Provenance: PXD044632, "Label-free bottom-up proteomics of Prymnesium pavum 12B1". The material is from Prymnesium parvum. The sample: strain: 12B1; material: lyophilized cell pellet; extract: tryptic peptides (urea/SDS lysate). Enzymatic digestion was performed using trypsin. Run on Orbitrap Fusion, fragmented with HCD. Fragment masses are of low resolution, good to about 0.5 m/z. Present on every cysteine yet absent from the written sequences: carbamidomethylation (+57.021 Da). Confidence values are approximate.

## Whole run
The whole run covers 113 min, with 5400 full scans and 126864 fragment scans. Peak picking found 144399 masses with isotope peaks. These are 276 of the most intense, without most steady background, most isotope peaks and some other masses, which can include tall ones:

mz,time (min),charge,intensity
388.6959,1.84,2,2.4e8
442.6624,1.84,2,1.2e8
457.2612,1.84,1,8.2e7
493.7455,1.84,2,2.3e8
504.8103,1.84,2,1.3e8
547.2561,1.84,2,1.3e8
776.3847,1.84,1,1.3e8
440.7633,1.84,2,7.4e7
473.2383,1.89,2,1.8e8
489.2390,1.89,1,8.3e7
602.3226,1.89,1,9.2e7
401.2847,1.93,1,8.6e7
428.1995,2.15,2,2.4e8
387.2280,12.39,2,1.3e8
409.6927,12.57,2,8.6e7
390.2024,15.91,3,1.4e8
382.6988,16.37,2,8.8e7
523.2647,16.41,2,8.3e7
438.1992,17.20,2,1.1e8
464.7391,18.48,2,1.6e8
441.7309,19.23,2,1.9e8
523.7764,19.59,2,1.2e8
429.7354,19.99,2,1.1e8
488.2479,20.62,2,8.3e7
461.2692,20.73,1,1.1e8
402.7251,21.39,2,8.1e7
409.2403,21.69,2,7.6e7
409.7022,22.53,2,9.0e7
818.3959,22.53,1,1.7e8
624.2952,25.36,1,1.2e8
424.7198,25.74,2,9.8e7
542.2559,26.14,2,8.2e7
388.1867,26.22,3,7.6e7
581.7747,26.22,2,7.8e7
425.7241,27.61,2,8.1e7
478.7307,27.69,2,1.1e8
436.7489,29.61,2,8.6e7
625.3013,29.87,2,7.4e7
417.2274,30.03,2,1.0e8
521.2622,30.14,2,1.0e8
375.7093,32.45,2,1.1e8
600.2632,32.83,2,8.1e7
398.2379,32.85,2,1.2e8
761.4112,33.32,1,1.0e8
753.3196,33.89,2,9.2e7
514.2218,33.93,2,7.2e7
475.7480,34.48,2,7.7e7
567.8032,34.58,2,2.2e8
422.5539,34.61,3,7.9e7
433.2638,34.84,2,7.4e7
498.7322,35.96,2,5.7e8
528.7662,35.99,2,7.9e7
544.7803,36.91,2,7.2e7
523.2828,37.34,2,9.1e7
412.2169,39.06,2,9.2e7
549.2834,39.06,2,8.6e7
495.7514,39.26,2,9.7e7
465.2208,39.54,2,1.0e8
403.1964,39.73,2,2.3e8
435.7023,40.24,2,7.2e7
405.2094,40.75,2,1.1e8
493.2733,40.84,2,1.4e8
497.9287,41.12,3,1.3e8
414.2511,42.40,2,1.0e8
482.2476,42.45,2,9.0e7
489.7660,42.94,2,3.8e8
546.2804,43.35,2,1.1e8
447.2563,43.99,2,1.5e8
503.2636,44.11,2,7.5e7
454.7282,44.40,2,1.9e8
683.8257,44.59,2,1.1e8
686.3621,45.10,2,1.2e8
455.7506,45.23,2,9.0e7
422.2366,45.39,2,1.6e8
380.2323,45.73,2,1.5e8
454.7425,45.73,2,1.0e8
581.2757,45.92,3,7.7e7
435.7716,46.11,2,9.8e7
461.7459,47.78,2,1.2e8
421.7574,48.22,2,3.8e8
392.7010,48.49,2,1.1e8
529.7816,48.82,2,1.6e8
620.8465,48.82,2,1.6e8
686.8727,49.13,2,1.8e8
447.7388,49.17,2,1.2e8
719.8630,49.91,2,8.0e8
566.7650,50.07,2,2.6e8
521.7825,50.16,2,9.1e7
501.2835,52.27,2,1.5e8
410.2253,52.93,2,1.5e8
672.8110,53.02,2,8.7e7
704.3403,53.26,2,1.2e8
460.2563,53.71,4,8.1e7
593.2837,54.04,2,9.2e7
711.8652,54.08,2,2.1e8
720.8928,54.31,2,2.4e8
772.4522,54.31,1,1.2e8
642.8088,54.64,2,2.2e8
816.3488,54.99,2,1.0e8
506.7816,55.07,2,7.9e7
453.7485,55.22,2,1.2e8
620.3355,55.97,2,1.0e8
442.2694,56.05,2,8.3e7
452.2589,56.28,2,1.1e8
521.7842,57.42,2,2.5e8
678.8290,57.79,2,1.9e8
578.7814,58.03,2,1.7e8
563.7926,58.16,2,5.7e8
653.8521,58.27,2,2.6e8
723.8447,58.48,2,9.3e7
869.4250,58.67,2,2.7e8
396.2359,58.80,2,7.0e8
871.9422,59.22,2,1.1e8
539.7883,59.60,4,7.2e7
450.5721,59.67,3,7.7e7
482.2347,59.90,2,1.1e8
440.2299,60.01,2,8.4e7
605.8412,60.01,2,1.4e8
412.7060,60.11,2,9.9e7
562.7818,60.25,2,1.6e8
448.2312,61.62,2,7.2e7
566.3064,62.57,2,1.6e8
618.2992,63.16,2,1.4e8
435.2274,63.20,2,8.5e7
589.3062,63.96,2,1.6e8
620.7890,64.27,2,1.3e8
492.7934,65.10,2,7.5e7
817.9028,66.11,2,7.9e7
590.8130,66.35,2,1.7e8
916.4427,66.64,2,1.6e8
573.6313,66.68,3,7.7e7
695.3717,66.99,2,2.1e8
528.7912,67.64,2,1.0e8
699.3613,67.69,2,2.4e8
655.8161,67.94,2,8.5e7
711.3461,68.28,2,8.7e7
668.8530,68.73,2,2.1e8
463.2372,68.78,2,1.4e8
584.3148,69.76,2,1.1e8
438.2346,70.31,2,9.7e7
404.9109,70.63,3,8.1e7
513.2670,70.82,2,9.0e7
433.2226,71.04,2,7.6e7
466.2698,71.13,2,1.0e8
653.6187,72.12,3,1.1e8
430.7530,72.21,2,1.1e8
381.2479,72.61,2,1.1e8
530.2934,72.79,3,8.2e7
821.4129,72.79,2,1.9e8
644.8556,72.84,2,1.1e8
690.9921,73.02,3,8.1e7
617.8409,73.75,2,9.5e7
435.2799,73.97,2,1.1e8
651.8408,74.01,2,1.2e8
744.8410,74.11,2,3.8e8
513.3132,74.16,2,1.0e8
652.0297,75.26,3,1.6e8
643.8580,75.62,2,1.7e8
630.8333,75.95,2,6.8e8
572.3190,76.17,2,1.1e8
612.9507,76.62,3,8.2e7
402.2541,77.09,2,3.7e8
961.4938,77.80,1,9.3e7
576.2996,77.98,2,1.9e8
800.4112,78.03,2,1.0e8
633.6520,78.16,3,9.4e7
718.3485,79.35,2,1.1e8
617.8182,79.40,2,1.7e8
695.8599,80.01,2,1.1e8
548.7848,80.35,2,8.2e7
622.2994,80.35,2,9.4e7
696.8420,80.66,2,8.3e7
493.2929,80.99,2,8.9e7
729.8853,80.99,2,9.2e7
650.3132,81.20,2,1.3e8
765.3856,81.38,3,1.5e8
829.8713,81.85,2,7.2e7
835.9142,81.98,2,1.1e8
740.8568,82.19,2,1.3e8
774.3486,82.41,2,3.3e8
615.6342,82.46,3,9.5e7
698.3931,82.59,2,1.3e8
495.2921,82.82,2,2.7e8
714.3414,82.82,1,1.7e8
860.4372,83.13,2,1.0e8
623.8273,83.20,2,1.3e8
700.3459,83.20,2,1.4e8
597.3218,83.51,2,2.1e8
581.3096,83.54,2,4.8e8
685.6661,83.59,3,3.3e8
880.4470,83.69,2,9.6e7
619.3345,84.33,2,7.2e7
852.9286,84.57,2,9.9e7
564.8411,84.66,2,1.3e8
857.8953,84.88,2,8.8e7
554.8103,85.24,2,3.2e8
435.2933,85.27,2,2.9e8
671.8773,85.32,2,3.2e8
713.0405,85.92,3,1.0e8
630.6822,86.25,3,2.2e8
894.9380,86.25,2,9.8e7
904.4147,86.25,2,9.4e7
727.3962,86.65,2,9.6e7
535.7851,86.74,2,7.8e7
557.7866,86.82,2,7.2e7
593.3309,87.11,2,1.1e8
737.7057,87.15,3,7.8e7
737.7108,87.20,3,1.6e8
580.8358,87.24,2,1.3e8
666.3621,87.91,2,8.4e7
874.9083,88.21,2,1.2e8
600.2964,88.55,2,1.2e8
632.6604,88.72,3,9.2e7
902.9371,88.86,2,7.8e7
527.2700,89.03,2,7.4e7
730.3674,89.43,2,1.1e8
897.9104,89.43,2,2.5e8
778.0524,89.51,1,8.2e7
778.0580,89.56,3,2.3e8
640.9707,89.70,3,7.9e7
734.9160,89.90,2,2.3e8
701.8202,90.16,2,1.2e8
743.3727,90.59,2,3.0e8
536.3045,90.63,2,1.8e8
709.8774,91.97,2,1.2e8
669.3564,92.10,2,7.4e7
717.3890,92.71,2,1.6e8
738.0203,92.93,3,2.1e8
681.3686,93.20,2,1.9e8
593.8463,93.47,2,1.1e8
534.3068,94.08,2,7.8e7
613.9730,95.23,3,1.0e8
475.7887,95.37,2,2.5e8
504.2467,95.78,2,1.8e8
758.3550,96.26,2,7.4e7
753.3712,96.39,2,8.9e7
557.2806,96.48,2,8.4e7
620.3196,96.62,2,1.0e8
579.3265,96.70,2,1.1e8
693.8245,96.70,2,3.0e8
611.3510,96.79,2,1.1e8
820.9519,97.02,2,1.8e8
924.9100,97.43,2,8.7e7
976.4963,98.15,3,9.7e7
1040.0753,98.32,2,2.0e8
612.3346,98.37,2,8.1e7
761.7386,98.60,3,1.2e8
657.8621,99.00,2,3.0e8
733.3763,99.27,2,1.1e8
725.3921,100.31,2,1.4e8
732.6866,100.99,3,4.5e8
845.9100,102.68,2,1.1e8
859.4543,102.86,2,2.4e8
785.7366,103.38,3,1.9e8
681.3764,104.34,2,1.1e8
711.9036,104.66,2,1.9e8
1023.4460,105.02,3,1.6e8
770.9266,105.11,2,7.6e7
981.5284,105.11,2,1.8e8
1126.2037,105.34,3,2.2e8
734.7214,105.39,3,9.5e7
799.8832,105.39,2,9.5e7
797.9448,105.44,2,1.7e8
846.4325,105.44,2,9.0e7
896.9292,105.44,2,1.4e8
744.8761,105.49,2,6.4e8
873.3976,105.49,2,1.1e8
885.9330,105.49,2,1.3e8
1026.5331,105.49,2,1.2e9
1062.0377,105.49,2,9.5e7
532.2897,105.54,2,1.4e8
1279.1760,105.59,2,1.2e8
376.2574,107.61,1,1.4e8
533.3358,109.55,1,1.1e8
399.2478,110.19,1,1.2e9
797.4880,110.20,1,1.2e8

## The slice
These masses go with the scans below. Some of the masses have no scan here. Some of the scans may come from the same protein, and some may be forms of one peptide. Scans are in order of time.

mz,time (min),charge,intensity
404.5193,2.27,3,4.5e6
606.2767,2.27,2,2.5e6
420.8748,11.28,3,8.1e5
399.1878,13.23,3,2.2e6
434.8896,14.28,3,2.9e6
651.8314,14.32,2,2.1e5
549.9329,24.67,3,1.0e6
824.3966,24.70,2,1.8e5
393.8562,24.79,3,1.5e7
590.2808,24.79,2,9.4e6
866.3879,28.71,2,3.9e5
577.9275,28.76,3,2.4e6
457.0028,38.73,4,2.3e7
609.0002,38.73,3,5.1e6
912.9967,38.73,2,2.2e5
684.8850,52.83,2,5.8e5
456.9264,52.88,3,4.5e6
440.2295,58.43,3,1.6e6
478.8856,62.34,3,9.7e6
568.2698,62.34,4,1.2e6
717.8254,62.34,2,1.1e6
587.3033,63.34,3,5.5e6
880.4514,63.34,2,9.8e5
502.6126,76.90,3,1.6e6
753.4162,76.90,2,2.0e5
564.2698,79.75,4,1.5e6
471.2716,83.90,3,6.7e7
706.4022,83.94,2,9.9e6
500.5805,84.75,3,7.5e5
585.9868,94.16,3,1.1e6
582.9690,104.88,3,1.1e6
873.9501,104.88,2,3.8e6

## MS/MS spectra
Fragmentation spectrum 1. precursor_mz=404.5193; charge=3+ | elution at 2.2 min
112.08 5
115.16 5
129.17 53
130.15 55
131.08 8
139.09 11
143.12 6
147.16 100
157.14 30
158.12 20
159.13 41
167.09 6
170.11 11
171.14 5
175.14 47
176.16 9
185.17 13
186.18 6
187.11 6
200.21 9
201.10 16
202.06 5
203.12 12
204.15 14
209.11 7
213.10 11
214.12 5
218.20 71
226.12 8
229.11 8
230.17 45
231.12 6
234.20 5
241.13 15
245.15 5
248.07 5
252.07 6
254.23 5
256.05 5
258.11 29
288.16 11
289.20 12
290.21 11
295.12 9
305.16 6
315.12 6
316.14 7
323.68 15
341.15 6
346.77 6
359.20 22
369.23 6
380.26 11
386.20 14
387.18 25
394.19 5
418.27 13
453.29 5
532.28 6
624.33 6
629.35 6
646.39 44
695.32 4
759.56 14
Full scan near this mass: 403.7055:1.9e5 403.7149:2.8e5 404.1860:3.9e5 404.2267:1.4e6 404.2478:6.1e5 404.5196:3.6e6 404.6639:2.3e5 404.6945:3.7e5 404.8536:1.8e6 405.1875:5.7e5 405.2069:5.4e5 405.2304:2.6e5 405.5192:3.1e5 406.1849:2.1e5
Annotated peaks: y1-H2O 157.14, y1 175.14, b2 295.12, y6 2+ 323.68, y7 2+ 380.26, y3 418.27, y4 532.28, y6 646.39, y7 759.56
First choice: M(+15.99)M(+15.99)SALGGNKDR [0.99]
From: Uncharacterized protein (AB1Y20_008974, A0AB34K2I1)

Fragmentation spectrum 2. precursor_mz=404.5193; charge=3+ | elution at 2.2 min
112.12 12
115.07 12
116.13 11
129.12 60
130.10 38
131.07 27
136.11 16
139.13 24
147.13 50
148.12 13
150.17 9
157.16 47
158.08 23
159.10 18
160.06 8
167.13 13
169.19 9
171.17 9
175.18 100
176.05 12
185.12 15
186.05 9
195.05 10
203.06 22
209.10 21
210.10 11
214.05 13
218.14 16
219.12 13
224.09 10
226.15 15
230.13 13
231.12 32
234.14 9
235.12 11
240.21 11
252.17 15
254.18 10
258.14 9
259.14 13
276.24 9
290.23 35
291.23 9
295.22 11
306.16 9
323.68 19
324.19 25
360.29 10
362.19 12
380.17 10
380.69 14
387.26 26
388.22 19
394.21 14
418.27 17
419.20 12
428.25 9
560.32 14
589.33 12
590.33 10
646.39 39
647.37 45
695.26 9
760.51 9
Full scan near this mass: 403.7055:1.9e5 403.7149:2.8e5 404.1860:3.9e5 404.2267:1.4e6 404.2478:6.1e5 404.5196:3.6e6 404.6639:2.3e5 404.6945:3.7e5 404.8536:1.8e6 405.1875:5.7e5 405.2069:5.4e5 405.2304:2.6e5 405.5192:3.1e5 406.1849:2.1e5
The same precursor as scan 1 and at about the same time. Shared peaks include that scan's y1, y3, y6, y6 2+ and y7 2+.
Annotated peaks: y1-H2O 157.16, y1 175.18, y2 290.23, b2 or y5 2+ 295.22, y6 2+ 323.68, y7 2+ 380.17, y3 418.27, y5 589.33, y6 646.39
First choice: M(+15.99)M(+15.99)SALGGNKDR [0.98]
From: Uncharacterized protein (AB1Y20_008974, A0AB34K2I1)

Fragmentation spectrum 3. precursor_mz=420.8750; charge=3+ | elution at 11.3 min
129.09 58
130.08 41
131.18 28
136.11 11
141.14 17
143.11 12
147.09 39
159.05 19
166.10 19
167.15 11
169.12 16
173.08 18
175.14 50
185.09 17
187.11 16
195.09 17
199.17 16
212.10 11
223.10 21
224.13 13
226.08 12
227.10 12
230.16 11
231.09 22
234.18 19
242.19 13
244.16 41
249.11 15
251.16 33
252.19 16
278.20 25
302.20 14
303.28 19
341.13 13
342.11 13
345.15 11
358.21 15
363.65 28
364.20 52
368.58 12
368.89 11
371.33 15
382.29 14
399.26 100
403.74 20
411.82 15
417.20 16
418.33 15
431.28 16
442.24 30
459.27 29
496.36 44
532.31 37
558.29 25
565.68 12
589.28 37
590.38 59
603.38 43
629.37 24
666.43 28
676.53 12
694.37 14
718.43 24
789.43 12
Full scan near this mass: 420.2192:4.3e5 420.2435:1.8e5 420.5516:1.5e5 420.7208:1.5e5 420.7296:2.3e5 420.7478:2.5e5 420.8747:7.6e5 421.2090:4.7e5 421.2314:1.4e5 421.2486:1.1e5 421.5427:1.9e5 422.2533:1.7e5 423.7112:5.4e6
Annotated peaks: y1 175.14, b2 242.19, y5 2+ or y8 3+ 302.20, y2 303.28, y3 431.28, y4 532.31, y5 603.38, y6 718.43, y7 789.43
First choice: LQDDADATQKR [0.90]
From: AAA+ ATPase domain-containing protein (AB1Y20_001654, A0AB34KE80)

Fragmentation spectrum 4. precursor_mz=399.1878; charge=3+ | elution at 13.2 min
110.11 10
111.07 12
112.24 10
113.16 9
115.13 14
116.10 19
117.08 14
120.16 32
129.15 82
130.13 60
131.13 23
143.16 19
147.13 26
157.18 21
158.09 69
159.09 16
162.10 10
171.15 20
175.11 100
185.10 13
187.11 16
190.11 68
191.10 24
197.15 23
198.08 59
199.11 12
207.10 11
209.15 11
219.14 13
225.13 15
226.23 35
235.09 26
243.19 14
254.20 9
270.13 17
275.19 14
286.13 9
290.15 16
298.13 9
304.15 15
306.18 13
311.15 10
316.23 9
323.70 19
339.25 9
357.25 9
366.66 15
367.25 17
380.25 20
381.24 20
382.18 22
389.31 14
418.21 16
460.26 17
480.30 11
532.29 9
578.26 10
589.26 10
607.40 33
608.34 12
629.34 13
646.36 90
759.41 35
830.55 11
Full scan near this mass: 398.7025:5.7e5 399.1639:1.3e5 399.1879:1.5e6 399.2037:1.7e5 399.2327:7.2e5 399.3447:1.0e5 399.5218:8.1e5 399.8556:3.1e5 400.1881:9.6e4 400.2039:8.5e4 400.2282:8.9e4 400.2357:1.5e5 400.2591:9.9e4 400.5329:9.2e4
Relative to scan 1, this peptide measures about 15.99 Da lighter. Shared peaks include that scan's y1, y3, y4, y6, y7 and y7 2+.
Annotated peaks: a1 120.16, y1 175.11, y2 290.15, b6 2+ 304.15, y6 2+ or b7-H2O 2+ 323.70, y7 2+ 380.25, y3 418.21, y4 532.29, y5 589.26, b6 607.40, b6 isotope 608.34, y6 646.36, y7 759.41, y8 830.55
First choice: M(+15.99)MSALGGNKDR [0.75] or MM(+15.99)SALGGNKDR [0.25]
Too few site-determining ions to place the modification firmly.
From: Uncharacterized protein (AB1Y20_008974, A0AB34K2I1)

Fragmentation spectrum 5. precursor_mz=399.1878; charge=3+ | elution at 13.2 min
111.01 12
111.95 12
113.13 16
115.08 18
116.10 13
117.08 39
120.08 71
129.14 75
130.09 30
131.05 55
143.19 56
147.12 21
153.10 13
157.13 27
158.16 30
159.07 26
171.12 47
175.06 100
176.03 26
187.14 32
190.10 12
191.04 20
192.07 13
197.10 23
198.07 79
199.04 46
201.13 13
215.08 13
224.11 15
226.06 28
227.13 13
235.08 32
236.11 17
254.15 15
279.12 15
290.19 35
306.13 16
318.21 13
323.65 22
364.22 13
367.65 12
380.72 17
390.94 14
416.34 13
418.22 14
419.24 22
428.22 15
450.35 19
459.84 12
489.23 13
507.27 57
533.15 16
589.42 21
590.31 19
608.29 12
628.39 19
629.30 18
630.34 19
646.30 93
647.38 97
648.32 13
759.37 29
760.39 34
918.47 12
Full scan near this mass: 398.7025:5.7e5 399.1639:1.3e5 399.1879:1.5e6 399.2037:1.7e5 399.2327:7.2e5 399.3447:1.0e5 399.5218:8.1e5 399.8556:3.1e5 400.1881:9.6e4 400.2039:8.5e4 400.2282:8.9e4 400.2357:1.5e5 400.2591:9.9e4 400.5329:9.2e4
Against scan 1, this peptide measures about 15.99 Da lighter. Shared peaks include that scan's y1, y3, y6 and y7. Moved by the same mass: that scan's b2 to 279.12.
Annotated peaks: a1 120.08, y1-H2O 157.13, y1 175.06, b2 279.12, y2 290.19, y6 2+ or b7-H2O 2+ 323.65, y3 418.22, y5 589.42, y6 646.30, y7 759.37
First choice: M(+15.99)MSALGGNKDR [0.55] or MM(+15.99)SALGGNKDR [0.45]
Too few site-determining ions to place the modification firmly.
From: Uncharacterized protein (AB1Y20_008974, A0AB34K2I1)

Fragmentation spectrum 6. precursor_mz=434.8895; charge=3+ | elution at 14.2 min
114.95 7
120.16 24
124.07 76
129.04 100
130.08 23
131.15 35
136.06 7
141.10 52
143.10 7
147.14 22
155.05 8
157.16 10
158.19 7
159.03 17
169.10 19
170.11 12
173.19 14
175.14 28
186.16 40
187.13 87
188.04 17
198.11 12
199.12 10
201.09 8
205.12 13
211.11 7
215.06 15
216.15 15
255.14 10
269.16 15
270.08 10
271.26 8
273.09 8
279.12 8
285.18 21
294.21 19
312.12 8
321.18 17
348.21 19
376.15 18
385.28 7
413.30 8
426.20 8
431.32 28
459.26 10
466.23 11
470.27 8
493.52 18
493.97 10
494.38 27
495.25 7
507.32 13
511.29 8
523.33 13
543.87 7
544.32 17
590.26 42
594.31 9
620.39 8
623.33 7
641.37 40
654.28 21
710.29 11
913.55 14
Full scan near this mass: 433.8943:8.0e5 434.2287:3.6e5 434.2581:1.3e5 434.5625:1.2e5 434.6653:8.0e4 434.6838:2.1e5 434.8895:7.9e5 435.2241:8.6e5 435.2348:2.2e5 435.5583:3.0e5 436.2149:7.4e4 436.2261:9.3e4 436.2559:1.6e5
Annotated peaks: immonium F 120.16, y1-H2O 129.04, y1 147.14, b2-H2O 187.13, b2 205.12, y3 2+ 216.15, y2 294.21, y5 2+ 321.18, y9 3+ 348.21, y6 2+ 385.28, y3-H2O 413.30, y3 431.32, b5-H2O 459.26, y4 544.32, y5 641.37, y8 913.55
First choice: GM(+15.99)GQSGKPLHFK [0.99]
From: Peptidyl-prolyl cis-trans isomerase (AB1Y20_022362, A0AB34JIL1)

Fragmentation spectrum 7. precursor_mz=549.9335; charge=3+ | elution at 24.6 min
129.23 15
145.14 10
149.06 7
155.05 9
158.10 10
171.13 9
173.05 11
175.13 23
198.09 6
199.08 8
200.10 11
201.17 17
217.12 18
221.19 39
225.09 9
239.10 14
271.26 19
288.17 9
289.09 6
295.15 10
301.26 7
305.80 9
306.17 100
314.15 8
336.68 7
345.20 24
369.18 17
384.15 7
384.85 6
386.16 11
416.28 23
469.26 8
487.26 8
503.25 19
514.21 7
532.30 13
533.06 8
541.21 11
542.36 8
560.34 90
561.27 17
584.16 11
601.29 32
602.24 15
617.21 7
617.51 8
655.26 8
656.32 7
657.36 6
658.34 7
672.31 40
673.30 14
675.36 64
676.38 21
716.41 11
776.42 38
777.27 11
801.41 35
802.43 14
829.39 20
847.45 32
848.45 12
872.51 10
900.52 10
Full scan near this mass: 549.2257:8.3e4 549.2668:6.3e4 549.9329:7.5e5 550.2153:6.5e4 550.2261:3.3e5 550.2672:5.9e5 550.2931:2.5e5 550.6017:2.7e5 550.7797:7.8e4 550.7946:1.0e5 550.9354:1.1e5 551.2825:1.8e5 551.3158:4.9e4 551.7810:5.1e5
Annotated peaks: y1-NH3 158.10, y1 175.13, b2 200.10, b3 271.26, y2 288.17, b6 2+ 301.26, b7 2+ 336.68, y3 345.20, b4-NH3 369.18, b4 386.16, y4 416.28, b5-H2O 469.26, b5 or b10 2+ 487.26, y5 503.25, y6 560.34, y6 isotope 561.27, b6 601.29, b6 isotope 602.24, b7-NH3 655.26, y7-NH3 658.34, b7 672.31, b7 isotope 673.30, y7 675.36, y7 isotope 676.38, y8 776.42, y8 isotope 777.27, b8 801.41, b8 isotope 802.43, y9-H2O 829.39, y9 847.45, y9 isotope 848.45, b9 872.51
First choice: KAADTNAEATDGSAGLR [0.99]
From: Chlorophyll synthase (AB1Y20_020379, A0AB34JWY6)

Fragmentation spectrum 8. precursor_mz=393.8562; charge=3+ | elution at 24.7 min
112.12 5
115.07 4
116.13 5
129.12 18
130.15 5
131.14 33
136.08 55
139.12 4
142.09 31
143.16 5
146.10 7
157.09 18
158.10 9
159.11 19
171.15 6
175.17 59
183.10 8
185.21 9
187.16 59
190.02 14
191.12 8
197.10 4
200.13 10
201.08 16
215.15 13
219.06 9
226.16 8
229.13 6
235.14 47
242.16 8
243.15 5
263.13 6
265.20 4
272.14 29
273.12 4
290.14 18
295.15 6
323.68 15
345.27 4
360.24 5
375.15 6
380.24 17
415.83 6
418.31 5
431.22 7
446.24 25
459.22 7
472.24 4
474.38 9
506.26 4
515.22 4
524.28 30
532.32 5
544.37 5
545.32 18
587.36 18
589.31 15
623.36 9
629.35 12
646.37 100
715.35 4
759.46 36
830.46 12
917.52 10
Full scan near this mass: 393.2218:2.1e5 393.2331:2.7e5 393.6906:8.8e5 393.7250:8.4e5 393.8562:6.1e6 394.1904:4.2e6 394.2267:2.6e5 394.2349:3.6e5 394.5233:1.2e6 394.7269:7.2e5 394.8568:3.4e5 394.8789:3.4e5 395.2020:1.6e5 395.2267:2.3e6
Relative to scan 1, the neutral mass is about 31.99 Da lighter. The peaks in common include that scan's y1, y3, y4, y6, y6 2+, y7 and y7 2+. Moved by the same mass: scan 1's b2 to 263.13.
Annotated peaks: y1-H2O 157.09, y1 175.17, a2 235.14, b2 263.13, y2-H2O 272.14, y2 290.14, y5 2+ 295.15, y6 2+ 323.68, y7 2+ 380.24, y8 2+ 415.83, y3 418.31, y9 2+ 459.22, y4 532.32, y5 589.31, y6-NH3 629.35, y6 646.37, y7 759.46, y8 830.46, y9 917.52
First choice: MMSALGGNKDR [0.99]
From: Uncharacterized protein (AB1Y20_008974, A0AB34K2I1)

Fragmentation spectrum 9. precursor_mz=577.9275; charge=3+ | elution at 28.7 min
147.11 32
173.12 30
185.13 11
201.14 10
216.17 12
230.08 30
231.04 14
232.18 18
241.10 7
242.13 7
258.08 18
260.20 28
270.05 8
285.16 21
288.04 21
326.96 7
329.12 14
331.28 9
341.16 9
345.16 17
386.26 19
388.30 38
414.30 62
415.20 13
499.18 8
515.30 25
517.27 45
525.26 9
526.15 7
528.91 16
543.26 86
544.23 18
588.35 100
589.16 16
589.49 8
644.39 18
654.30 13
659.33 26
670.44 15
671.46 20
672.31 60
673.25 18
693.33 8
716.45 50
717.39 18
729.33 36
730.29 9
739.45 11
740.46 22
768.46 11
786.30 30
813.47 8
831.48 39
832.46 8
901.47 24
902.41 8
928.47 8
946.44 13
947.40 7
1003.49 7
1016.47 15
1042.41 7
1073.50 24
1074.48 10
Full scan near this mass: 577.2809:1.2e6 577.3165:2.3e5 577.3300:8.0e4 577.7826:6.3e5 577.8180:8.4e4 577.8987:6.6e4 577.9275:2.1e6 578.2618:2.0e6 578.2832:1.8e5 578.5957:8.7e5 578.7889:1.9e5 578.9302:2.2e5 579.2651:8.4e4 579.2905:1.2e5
Annotated peaks: y1 147.11, y2-H2O 242.13, y2 260.20, b3 285.16, y3 331.28, a4 386.26, y4 388.30, b4 414.30, b4 isotope 415.20, a5 515.30, y5 517.27, b5-H2O 525.26, b5 543.26, b5 isotope 544.23, y6 588.35, y6 isotope 589.16, b6-H2O 654.30, y7 659.33, b6 672.31, b6 isotope 673.25, y8 716.45, y8 isotope 717.39, b7 729.33, b7 isotope 730.29, b8 786.30, y9 831.48, y9 isotope 832.46, b9 901.47, b9 isotope 902.41, y10-H2O 928.47, y10 946.44, y10 isotope 947.40, y11 1003.49, b10 1016.47, y12-H2O 1042.41, b11 1073.50, b11 isotope 1074.48
First choice: RGAEEEGGDDGAAEGAIK [0.99]
From: Nucleosome assembly protein (AB1Y20_007743, A0AB34IVX3)

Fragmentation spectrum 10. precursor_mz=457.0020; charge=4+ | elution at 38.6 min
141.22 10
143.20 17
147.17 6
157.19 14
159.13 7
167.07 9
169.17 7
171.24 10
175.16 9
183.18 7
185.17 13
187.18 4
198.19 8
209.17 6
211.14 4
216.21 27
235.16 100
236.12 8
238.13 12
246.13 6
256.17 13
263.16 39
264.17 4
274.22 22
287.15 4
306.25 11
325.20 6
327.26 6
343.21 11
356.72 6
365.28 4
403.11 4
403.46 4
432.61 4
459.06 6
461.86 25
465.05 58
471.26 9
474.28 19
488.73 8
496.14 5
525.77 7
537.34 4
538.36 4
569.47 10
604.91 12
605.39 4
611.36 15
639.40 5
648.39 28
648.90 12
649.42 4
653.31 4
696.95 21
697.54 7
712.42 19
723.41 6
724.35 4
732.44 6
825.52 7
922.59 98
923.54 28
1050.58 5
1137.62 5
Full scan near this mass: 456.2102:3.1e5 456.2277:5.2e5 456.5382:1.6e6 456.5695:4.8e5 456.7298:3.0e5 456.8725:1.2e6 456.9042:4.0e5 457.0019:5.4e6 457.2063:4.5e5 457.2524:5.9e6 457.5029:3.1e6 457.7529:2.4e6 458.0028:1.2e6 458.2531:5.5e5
Annotated peaks: y1-H2O 157.19, y1 175.16, a2 235.16, y2-H2O 256.17, b2 263.16, y2 274.22, y5 2+ 306.25, y6 2+ 356.72, y3 403.11, y8 2+ 461.86, y13 3+ 465.05, y4 474.28, y14 3+ 488.73, y9 2+ 525.77, y10 2+ 569.47, y11 2+ 604.91, y5 611.36, y12-H2O 2+ 639.40, y12 2+ 648.39, y13 2+ 696.95, y6 712.42, y14-H2O 2+ 723.41, y14 2+ 732.44, y7 825.52, y8 922.59, y8 isotope 923.54, y9 1050.58, y10 1137.62
First choice: VYVAPSASKPITHAEVR [0.99]
From: Uncharacterized protein (AB1Y20_011375, A0AB34IPZ0)

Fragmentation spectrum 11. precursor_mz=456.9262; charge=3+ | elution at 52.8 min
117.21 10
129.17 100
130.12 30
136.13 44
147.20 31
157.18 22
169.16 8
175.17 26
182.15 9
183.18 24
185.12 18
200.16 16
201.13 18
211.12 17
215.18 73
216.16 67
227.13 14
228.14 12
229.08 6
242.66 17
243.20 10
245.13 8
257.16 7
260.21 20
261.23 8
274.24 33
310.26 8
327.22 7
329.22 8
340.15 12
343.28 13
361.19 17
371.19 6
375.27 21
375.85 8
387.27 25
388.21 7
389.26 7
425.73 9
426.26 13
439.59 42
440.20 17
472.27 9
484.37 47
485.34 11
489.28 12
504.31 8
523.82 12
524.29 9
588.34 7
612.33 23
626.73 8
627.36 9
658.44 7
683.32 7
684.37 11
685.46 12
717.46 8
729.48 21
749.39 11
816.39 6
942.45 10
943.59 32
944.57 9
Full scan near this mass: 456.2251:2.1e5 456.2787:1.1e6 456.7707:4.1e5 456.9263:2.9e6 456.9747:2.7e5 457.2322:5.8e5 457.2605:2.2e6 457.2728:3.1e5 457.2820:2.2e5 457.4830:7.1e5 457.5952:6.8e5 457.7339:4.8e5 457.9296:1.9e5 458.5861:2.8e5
Annotated peaks: y1-H2O 129.17, y1 147.20, a2 200.16, b2-NH3 211.12, y2-NH3 243.20, y2 260.21, b6 2+ 327.22, y3-H2O 371.19, y3 389.26, y4 504.31, b5 524.29, b11 2+ 612.33, y8 942.45
First choice: VQAKPELVDEIK [0.99]
From: WIBG Mago-binding domain-containing protein (AB1Y20_016463, A0AB34IFY5)

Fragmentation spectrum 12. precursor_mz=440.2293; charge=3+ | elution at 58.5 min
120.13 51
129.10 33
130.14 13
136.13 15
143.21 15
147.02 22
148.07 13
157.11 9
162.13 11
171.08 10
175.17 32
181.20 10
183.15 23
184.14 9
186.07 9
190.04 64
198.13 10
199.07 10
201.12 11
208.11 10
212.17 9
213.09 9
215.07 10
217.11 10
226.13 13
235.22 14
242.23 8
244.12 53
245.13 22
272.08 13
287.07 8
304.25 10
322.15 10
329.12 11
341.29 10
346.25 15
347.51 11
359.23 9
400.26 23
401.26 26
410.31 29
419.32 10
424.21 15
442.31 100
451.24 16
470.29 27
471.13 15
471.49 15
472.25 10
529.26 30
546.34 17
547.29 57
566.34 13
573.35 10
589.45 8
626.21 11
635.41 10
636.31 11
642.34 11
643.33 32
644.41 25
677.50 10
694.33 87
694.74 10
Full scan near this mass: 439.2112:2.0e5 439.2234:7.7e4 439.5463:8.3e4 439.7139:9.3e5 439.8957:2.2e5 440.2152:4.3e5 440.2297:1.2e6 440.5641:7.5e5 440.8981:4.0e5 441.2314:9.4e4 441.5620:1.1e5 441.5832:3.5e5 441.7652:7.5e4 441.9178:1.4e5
Annotated peaks: nothing assigned
First choice: unknown

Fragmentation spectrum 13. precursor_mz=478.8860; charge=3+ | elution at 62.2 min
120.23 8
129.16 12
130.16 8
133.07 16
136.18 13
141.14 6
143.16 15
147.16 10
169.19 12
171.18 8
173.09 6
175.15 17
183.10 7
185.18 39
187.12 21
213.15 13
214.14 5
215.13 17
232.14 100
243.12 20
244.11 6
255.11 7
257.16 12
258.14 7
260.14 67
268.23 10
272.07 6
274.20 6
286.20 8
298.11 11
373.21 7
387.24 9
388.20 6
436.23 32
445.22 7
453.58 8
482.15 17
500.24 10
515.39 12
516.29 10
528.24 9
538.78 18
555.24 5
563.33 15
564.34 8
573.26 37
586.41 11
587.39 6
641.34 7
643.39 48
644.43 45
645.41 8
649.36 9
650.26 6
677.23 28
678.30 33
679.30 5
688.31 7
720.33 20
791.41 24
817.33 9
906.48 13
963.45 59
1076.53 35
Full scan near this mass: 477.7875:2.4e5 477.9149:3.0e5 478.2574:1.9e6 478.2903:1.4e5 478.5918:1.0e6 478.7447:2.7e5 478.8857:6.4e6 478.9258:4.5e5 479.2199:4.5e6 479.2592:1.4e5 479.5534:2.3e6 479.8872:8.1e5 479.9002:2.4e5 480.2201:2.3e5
Annotated peaks: immonium F 120.23, y1-H2O 129.16, y1 147.16, a2 232.14, b2 260.14, y3 436.23, y7 2+ 453.58, y8 2+ 482.15, b9 2+ 500.24, y9 2+ 538.78, y4-H2O 555.24, y4 573.26, y5 720.33, y6 791.41, y7 906.48, y8 963.45, y9 1076.53
First choice: VCVLGDAFHCEK [0.99]
From: Ribosomal protein (AB1Y20_002405, A0AB34J902)

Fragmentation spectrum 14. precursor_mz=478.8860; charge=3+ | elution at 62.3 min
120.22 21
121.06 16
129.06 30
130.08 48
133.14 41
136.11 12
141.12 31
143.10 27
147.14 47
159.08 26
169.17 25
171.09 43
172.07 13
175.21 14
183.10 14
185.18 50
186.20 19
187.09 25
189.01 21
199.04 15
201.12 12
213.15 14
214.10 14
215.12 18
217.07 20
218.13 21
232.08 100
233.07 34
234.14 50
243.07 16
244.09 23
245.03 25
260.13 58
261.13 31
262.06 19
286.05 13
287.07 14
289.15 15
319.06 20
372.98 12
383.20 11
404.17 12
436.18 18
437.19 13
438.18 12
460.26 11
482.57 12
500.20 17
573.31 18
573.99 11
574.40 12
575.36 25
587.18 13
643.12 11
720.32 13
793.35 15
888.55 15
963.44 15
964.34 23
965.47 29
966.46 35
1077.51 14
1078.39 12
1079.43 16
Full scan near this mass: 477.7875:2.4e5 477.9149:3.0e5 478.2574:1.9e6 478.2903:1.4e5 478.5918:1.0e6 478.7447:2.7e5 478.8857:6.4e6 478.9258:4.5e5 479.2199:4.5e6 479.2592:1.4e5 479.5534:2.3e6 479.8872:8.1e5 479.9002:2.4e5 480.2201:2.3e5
Same precursor as scan 13 and at about the same time. Recurring here: scan 13's b2, b9 2+, y1, y3, y4, y5, y8 and y8 2+.
Annotated peaks: immonium F 120.22, y1-H2O 129.06, y1 147.14, a2 232.08, b2 260.13, y3 436.18, y8 2+ 482.57, b9 2+ 500.20, y4 573.31, y5 720.32, y8 963.44
First choice: VCVLGDAFHCEK [0.99]
From: Ribosomal protein (AB1Y20_002405, A0AB34J902)

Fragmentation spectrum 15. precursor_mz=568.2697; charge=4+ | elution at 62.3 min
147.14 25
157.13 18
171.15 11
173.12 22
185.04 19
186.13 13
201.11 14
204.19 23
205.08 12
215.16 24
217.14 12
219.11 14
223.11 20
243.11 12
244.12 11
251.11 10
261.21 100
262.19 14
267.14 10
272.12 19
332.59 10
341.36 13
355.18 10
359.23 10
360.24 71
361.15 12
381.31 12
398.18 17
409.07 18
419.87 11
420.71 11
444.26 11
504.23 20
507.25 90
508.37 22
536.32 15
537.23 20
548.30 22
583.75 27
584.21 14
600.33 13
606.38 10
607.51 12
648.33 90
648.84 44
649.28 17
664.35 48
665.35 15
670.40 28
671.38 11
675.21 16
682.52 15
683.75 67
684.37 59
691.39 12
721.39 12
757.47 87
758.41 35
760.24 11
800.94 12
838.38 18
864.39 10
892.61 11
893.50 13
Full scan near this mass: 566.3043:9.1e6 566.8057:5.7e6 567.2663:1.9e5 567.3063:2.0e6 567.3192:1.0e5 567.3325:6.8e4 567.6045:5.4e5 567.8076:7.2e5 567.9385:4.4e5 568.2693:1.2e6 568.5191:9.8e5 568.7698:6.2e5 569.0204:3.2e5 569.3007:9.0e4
Annotated peaks: y1 147.14, y2 204.19, y3 261.21, b3 272.12, y4 360.24, y4 isotope 361.15, b7 2+ 420.71, y5 507.25, y5 isotope 508.37, b5 537.23, b10 2+ 548.30, b11 2+ 583.75, b12 2+ 648.33, y6 670.40, y6 isotope 671.38, b13 2+ 683.75, b6 684.37, y7 or b14 2+ 757.47, b15 2+ 800.94
First choice: AAEHQFRPTGAEAM(+15.99)SYFVGGK [0.99]
From: Uncharacterized protein (AB1Y20_011375, A0AB34IPZ0)

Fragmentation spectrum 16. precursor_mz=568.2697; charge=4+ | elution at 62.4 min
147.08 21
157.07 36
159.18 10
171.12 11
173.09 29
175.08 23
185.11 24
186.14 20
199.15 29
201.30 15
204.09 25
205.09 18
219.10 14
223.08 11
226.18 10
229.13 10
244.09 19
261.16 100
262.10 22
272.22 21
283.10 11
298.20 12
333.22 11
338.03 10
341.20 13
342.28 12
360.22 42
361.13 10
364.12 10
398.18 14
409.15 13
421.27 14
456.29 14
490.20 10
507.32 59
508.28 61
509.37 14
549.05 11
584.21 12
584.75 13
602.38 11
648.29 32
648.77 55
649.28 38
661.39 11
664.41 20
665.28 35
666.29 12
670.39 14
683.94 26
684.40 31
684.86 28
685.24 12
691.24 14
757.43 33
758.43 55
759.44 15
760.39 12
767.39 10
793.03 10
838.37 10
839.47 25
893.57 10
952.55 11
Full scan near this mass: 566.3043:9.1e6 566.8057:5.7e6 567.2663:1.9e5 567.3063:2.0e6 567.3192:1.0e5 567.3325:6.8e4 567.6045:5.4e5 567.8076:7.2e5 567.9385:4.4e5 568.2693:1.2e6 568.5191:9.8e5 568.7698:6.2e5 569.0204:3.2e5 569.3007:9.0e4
Same precursor as scan 15 and at about the same time. The peaks in common include scan 15's b12 2+, b13 2+, y1, y2, y3, y4, y5 and y6.
Annotated peaks: y1 147.08, y2 204.09, a3 or y3-NH3 244.09, y3 261.16, b3 272.22, y4 360.22, y4 isotope 361.13, b4 409.15, y5 507.32, b12 2+ 648.77, y6 670.39, b13 2+ 683.94, y7 757.43
First choice: AAEHQFRPTGAEAM(+15.99)SYFVGGK [0.99]
From: Uncharacterized protein (AB1Y20_011375, A0AB34IPZ0)

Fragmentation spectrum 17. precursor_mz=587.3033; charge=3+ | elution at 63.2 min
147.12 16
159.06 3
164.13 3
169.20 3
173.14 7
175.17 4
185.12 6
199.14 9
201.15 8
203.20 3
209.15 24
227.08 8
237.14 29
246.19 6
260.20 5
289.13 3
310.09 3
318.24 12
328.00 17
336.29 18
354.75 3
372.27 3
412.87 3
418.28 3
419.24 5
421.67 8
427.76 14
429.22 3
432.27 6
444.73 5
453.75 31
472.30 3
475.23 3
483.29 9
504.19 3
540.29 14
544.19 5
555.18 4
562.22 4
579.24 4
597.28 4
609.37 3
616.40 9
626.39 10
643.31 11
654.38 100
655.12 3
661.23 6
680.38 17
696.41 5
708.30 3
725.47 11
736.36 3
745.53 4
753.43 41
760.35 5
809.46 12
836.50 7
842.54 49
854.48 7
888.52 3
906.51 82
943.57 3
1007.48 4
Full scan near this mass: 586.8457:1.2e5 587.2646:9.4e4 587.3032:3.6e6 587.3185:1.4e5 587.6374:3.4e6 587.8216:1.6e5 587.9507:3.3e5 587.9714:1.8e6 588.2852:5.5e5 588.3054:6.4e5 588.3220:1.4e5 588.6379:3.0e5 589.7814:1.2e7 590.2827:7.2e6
Annotated peaks: y1 147.12, y3 2+ 173.14, a2 209.15, b2 237.14, y2 246.19, b3-H2O 318.24, b6 2+ 328.00, b3 336.29, b8 2+ 427.76, y4 432.27, y8 2+ 453.75, b4 483.29, y9 2+ 504.19, b5 540.29, a6 626.39, b6 654.38, y6 680.38, a7 725.47, b7-NH3 736.36, b7 753.43, y7 809.46, b8-H2O 836.50, b8 854.48, y8-H2O 888.52, y8 906.51, y9 1007.48
First choice: HVVFGNVTPETM(+15.99)SVVK [0.99]
From: Peptidyl-prolyl cis-trans isomerase (AB1Y20_022362, A0AB34JIL1)

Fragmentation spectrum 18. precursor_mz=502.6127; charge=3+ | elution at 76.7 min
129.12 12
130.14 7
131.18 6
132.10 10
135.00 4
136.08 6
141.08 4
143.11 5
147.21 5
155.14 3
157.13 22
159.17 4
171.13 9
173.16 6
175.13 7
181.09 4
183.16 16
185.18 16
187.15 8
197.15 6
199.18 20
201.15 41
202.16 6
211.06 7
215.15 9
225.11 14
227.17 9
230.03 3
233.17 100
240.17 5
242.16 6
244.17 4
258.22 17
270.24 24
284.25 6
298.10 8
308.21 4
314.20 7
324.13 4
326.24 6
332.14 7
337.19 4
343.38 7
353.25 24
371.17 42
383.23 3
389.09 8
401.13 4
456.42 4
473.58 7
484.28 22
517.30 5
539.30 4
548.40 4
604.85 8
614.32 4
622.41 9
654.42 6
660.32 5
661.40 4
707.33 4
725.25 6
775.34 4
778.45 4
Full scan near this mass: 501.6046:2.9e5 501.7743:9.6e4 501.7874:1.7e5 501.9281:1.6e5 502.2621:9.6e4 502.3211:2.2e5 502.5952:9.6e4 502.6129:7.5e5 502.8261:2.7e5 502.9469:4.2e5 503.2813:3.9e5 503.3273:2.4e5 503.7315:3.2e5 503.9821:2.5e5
Annotated peaks: y1 132.10, a2 157.13, b2 185.18, a3 or b5 2+ 270.24, b3 298.10, y3-H2O 371.17, y3 389.09, y8 2+ 484.28, y4 517.30, b5 539.30, y9 2+ 548.40, y10 2+ 604.85, y5 654.42, y6 725.25
First choice: SPLIQELAHKQEL [0.99]
From: Uncharacterized protein (AB1Y20_001288, A0AB34KBL9)

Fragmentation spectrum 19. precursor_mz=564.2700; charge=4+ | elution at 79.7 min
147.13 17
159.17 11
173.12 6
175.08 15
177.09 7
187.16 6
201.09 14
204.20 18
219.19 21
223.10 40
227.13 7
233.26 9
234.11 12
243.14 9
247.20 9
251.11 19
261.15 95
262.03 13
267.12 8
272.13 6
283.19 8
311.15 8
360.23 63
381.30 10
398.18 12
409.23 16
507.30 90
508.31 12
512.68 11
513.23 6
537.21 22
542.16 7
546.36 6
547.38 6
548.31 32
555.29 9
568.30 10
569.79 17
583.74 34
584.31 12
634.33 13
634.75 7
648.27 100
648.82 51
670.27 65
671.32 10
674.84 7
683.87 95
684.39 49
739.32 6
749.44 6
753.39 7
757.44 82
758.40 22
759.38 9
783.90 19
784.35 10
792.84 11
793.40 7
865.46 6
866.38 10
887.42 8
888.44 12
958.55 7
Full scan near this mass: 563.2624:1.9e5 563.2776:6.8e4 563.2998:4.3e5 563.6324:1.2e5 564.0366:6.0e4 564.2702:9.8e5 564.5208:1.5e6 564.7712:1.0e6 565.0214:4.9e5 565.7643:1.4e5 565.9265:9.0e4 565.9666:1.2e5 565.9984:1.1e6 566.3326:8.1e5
Compared with scan 15, the neutral mass is about 16.00 Da lighter. The peaks in common include that scan's b12 2+, b13 2+, y1, y2, y3, y4, y5 and y6. Moved by the same mass, divided by the ion's charge: that scan's b15 2+ to 792.84.
Annotated peaks: y1 147.13, y2-NH3 187.16, y2 204.20, y3-H2O 243.14, y3 261.15, b3 272.13, y4 360.23, b4 409.23, y5 507.30, y5 isotope 508.31, b5 537.21, b10 2+ 548.31, b11 2+ 583.74, b12 2+ 648.27, y6 670.27, y6 isotope 671.32, b13-H2O 2+ 674.84, b13 2+ 683.87, y7-H2O 739.32, b14 2+ 749.44, y7 757.44, y7 isotope 758.40, b15-H2O 2+ 783.90, b15 2+ 792.84, b16-H2O 2+ 865.46, y8 888.44
First choice: AAEHQFRPTGAEAMSYFVGGK [0.99]
From: Uncharacterized protein (AB1Y20_011375, A0AB34IPZ0)

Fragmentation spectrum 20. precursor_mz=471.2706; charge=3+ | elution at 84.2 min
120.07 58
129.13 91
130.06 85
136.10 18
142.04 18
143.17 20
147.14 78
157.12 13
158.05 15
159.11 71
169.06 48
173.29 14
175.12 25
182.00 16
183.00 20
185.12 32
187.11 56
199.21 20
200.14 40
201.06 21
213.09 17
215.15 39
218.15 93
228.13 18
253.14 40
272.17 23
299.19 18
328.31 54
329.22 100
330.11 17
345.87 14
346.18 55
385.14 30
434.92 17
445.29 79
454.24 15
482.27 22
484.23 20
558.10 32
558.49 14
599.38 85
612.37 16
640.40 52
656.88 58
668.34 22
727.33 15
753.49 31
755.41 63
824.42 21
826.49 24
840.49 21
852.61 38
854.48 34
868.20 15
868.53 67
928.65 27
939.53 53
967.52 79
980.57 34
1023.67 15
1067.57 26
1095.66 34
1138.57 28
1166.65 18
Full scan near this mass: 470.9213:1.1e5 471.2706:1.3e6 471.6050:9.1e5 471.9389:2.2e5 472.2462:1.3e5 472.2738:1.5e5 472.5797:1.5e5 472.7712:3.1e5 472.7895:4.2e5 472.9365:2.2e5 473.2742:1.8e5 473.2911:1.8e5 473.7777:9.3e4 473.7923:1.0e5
Annotated peaks: y1-H2O 129.13, y1 147.14, immonium W 159.11, a2 187.11, y2-H2O 200.14, b2 215.15, y2 218.15, b3 or y3-H2O 328.31, y3 346.18, y4 445.29, b4 or b8 2+ 484.23, y5 558.49, y10 2+ 599.38, y11 2+ 656.88, b6 668.34, b7 854.48, y8 928.65, b8 967.52, y9-NH3 1067.57
First choice: VDLRPSWLVQAK [0.99]
From: Uncharacterized protein (AB1Y20_008974, A0AB34K2I1)

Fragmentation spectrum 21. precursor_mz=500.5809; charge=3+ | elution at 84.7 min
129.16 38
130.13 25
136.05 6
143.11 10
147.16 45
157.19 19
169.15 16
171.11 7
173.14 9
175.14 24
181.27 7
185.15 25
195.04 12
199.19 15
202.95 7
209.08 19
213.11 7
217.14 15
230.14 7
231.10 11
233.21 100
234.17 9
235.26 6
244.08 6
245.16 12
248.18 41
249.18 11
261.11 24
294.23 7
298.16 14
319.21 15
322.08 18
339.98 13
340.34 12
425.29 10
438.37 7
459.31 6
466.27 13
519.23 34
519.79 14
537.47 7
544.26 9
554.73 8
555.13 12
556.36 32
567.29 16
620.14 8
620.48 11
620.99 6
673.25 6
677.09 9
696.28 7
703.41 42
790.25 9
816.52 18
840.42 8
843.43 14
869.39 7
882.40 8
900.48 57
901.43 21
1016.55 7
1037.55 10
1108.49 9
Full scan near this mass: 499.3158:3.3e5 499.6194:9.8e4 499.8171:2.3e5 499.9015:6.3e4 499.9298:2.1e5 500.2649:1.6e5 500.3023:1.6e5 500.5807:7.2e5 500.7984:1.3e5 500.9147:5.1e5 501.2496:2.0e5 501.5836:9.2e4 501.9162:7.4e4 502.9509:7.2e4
Annotated peaks: y1-H2O 129.16, y1 147.16, y2-H2O 230.14, y2-NH3 231.10, a2 233.21, y2 248.18, b2 261.11, y3 319.21, y4 466.27, y9 2+ 519.23, y10 2+ 555.13, y5 567.29, y11 2+ 620.48, y12 2+ 677.09, y6 696.28, y7 843.43, y8-H2O 882.40, y8 900.48, y8 isotope 901.43, b9-H2O 1016.55, y9 1037.55, y10 1108.49
First choice: FLMAHGFETFATK [0.99]
From: Uncharacterized protein (AB1Y20_001288, A0AB34KBL9)

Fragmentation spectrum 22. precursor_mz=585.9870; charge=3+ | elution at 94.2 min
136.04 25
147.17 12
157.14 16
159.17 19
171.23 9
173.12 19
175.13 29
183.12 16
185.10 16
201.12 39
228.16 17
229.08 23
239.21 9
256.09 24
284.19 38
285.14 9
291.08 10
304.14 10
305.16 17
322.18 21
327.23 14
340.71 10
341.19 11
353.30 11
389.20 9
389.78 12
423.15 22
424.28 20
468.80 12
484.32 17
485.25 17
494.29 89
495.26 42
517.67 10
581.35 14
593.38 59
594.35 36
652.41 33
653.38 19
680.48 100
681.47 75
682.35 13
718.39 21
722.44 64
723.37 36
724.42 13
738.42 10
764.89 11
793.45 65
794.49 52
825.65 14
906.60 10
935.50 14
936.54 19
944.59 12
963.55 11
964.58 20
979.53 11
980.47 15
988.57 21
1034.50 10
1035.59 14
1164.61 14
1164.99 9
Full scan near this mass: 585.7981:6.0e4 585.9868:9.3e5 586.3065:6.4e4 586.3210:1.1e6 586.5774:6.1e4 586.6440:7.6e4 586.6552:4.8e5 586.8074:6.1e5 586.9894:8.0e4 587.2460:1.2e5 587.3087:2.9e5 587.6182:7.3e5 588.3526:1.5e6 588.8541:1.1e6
Annotated peaks: y1-H2O 157.14, immonium W 159.17, y1 175.13, a2 201.12, b2 229.08, y2-H2O 304.14, y2-NH3 305.16, y2 322.18, b6 2+ 340.71, b7 2+ 389.20, y3 423.15, b4 484.32, y4 494.29, b9 2+ 517.67, b5 581.35, y5 593.38, a6 652.41, b6 680.48, y6 722.44, y6 isotope 723.37, y7 793.45, b8 963.55, y8 979.53, b9 1034.50
First choice: VEVRPVPWAEVATFR [0.99]
From: Branched-chain-amino-acid transaminase (AB1Y20_015676, A0AB34K0Y0)

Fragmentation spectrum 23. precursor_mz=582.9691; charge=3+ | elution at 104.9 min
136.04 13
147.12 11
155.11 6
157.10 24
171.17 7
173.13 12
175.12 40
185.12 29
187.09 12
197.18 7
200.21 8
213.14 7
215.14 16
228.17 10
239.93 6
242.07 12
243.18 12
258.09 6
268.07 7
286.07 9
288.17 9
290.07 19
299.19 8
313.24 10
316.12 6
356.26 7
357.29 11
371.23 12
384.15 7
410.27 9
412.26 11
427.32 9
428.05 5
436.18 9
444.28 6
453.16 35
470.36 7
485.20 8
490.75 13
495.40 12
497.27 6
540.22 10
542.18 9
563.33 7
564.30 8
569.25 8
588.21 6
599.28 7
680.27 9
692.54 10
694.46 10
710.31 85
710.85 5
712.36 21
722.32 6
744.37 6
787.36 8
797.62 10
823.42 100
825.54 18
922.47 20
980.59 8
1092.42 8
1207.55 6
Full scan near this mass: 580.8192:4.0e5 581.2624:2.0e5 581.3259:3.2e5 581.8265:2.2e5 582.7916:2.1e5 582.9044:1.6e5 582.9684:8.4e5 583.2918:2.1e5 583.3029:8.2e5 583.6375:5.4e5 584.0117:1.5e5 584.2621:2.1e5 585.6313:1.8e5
Annotated peaks: immonium Y 136.04, y1-H2O 157.10, y1 175.12, a3 200.21, b3 228.17, y2 290.07, b4 356.26, b5-NH3 410.27, y6 2+ 412.26, b5 427.32, y3-NH3 436.18, y3 453.16, b6 540.22, y4-H2O 563.33, y4-NH3 564.30, y5 710.31, b8 712.36, b15 2+ 787.36, y6 823.42, b9 825.54, y7 922.47, y10 1207.55
First choice: GGLQAIDGLVIEQYDR [0.99]
From: Branched-chain-amino-acid transaminase (AB1Y20_015676, A0AB34K0Y0)

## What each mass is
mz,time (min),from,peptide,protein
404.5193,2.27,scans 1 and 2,M(+15.99)M(+15.99)SALGGNKDR,Uncharacterized protein (A0AB34K2I1)
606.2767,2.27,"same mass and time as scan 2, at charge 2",M(+15.99)M(+15.99)SALGGNKDR,Uncharacterized protein (A0AB34K2I1)
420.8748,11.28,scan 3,LQDDADATQKR,AAA+ ATPase domain-containing protein (A0AB34KE80)
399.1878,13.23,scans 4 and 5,M(+15.99)MSALGGNKDR (site uncertain),Uncharacterized protein (A0AB34K2I1)
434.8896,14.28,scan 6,GM(+15.99)GQSGKPLHFK,Peptidyl-prolyl cis-trans isomerase (A0AB34JIL1)
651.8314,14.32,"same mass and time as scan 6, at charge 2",GM(+15.99)GQSGKPLHFK,Peptidyl-prolyl cis-trans isomerase (A0AB34JIL1)
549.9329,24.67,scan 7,KAADTNAEATDGSAGLR,Chlorophyll synthase (A0AB34JWY6)
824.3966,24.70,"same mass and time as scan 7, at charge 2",KAADTNAEATDGSAGLR,Chlorophyll synthase (A0AB34JWY6)
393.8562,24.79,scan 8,MMSALGGNKDR,Uncharacterized protein (A0AB34K2I1)
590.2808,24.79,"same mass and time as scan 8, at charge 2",MMSALGGNKDR,Uncharacterized protein (A0AB34K2I1)
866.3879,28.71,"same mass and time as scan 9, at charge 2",RGAEEEGGDDGAAEGAIK,Nucleosome assembly protein (A0AB34IVX3)
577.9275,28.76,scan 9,RGAEEEGGDDGAAEGAIK,Nucleosome assembly protein (A0AB34IVX3)
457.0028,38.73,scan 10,VYVAPSASKPITHAEVR,Uncharacterized protein (A0AB34IPZ0)
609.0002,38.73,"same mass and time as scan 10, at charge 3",VYVAPSASKPITHAEVR,Uncharacterized protein (A0AB34IPZ0)
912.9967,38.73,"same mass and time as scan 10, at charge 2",VYVAPSASKPITHAEVR,Uncharacterized protein (A0AB34IPZ0)
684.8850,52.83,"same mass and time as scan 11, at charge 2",VQAKPELVDEIK,WIBG Mago-binding domain-containing protein (A0AB34IFY5)
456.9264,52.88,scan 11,VQAKPELVDEIK,WIBG Mago-binding domain-containing protein (A0AB34IFY5)
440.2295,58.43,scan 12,unknown,-
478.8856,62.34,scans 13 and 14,VCVLGDAFHCEK,Ribosomal protein (A0AB34J902)
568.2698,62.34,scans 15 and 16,AAEHQFRPTGAEAM(+15.99)SYFVGGK,Uncharacterized protein (A0AB34IPZ0)
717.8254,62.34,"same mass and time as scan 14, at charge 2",VCVLGDAFHCEK,Ribosomal protein (A0AB34J902)
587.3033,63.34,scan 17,HVVFGNVTPETM(+15.99)SVVK,Peptidyl-prolyl cis-trans isomerase (A0AB34JIL1)
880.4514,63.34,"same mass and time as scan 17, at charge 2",HVVFGNVTPETM(+15.99)SVVK,Peptidyl-prolyl cis-trans isomerase (A0AB34JIL1)
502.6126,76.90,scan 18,SPLIQELAHKQEL,Uncharacterized protein (A0AB34KBL9)
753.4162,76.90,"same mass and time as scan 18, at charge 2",SPLIQELAHKQEL,Uncharacterized protein (A0AB34KBL9)
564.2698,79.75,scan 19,AAEHQFRPTGAEAMSYFVGGK,Uncharacterized protein (A0AB34IPZ0)
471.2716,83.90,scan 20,VDLRPSWLVQAK,Uncharacterized protein (A0AB34K2I1)
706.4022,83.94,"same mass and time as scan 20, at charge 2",VDLRPSWLVQAK,Uncharacterized protein (A0AB34K2I1)
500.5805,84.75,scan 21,FLMAHGFETFATK,Uncharacterized protein (A0AB34KBL9)
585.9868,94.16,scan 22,VEVRPVPWAEVATFR,Branched-chain-amino-acid transaminase (A0AB34K0Y0)
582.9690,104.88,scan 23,GGLQAIDGLVIEQYDR,Branched-chain-amino-acid transaminase (A0AB34K0Y0)
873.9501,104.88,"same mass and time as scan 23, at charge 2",GGLQAIDGLVIEQYDR,Branched-chain-amino-acid transaminase (A0AB34K0Y0)

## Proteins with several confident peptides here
- Scans 1, 2, 4, 5, 8 and 20: 2 peptides of Uncharacterized protein (AB1Y20_008974, A0AB34K2I1). These scans cover residues 135-146 and 152-162 of its 245 residues.
- Scans 6 and 17: 2 peptides of Peptidyl-prolyl cis-trans isomerase (AB1Y20_022362, A0AB34JIL1). These scans cover residues 45-56 and 133-148 of its 173 residues.
- Scans 10, 15, 16 and 19: 2 peptides of Uncharacterized protein (AB1Y20_011375, A0AB34IPZ0). These scans cover residues 54-70 and 619-639 of its 722 residues.
- Scans 18 and 21: 2 peptides of Uncharacterized protein (AB1Y20_001288, A0AB34KBL9). These scans cover residues 51-63 and 243-255 of its 255 residues.
- Scans 22 and 23: 2 peptides of Branched-chain-amino-acid transaminase (AB1Y20_015676, A0AB34K0Y0). These scans cover residues 175-190 and 279-293 of its 356 residues.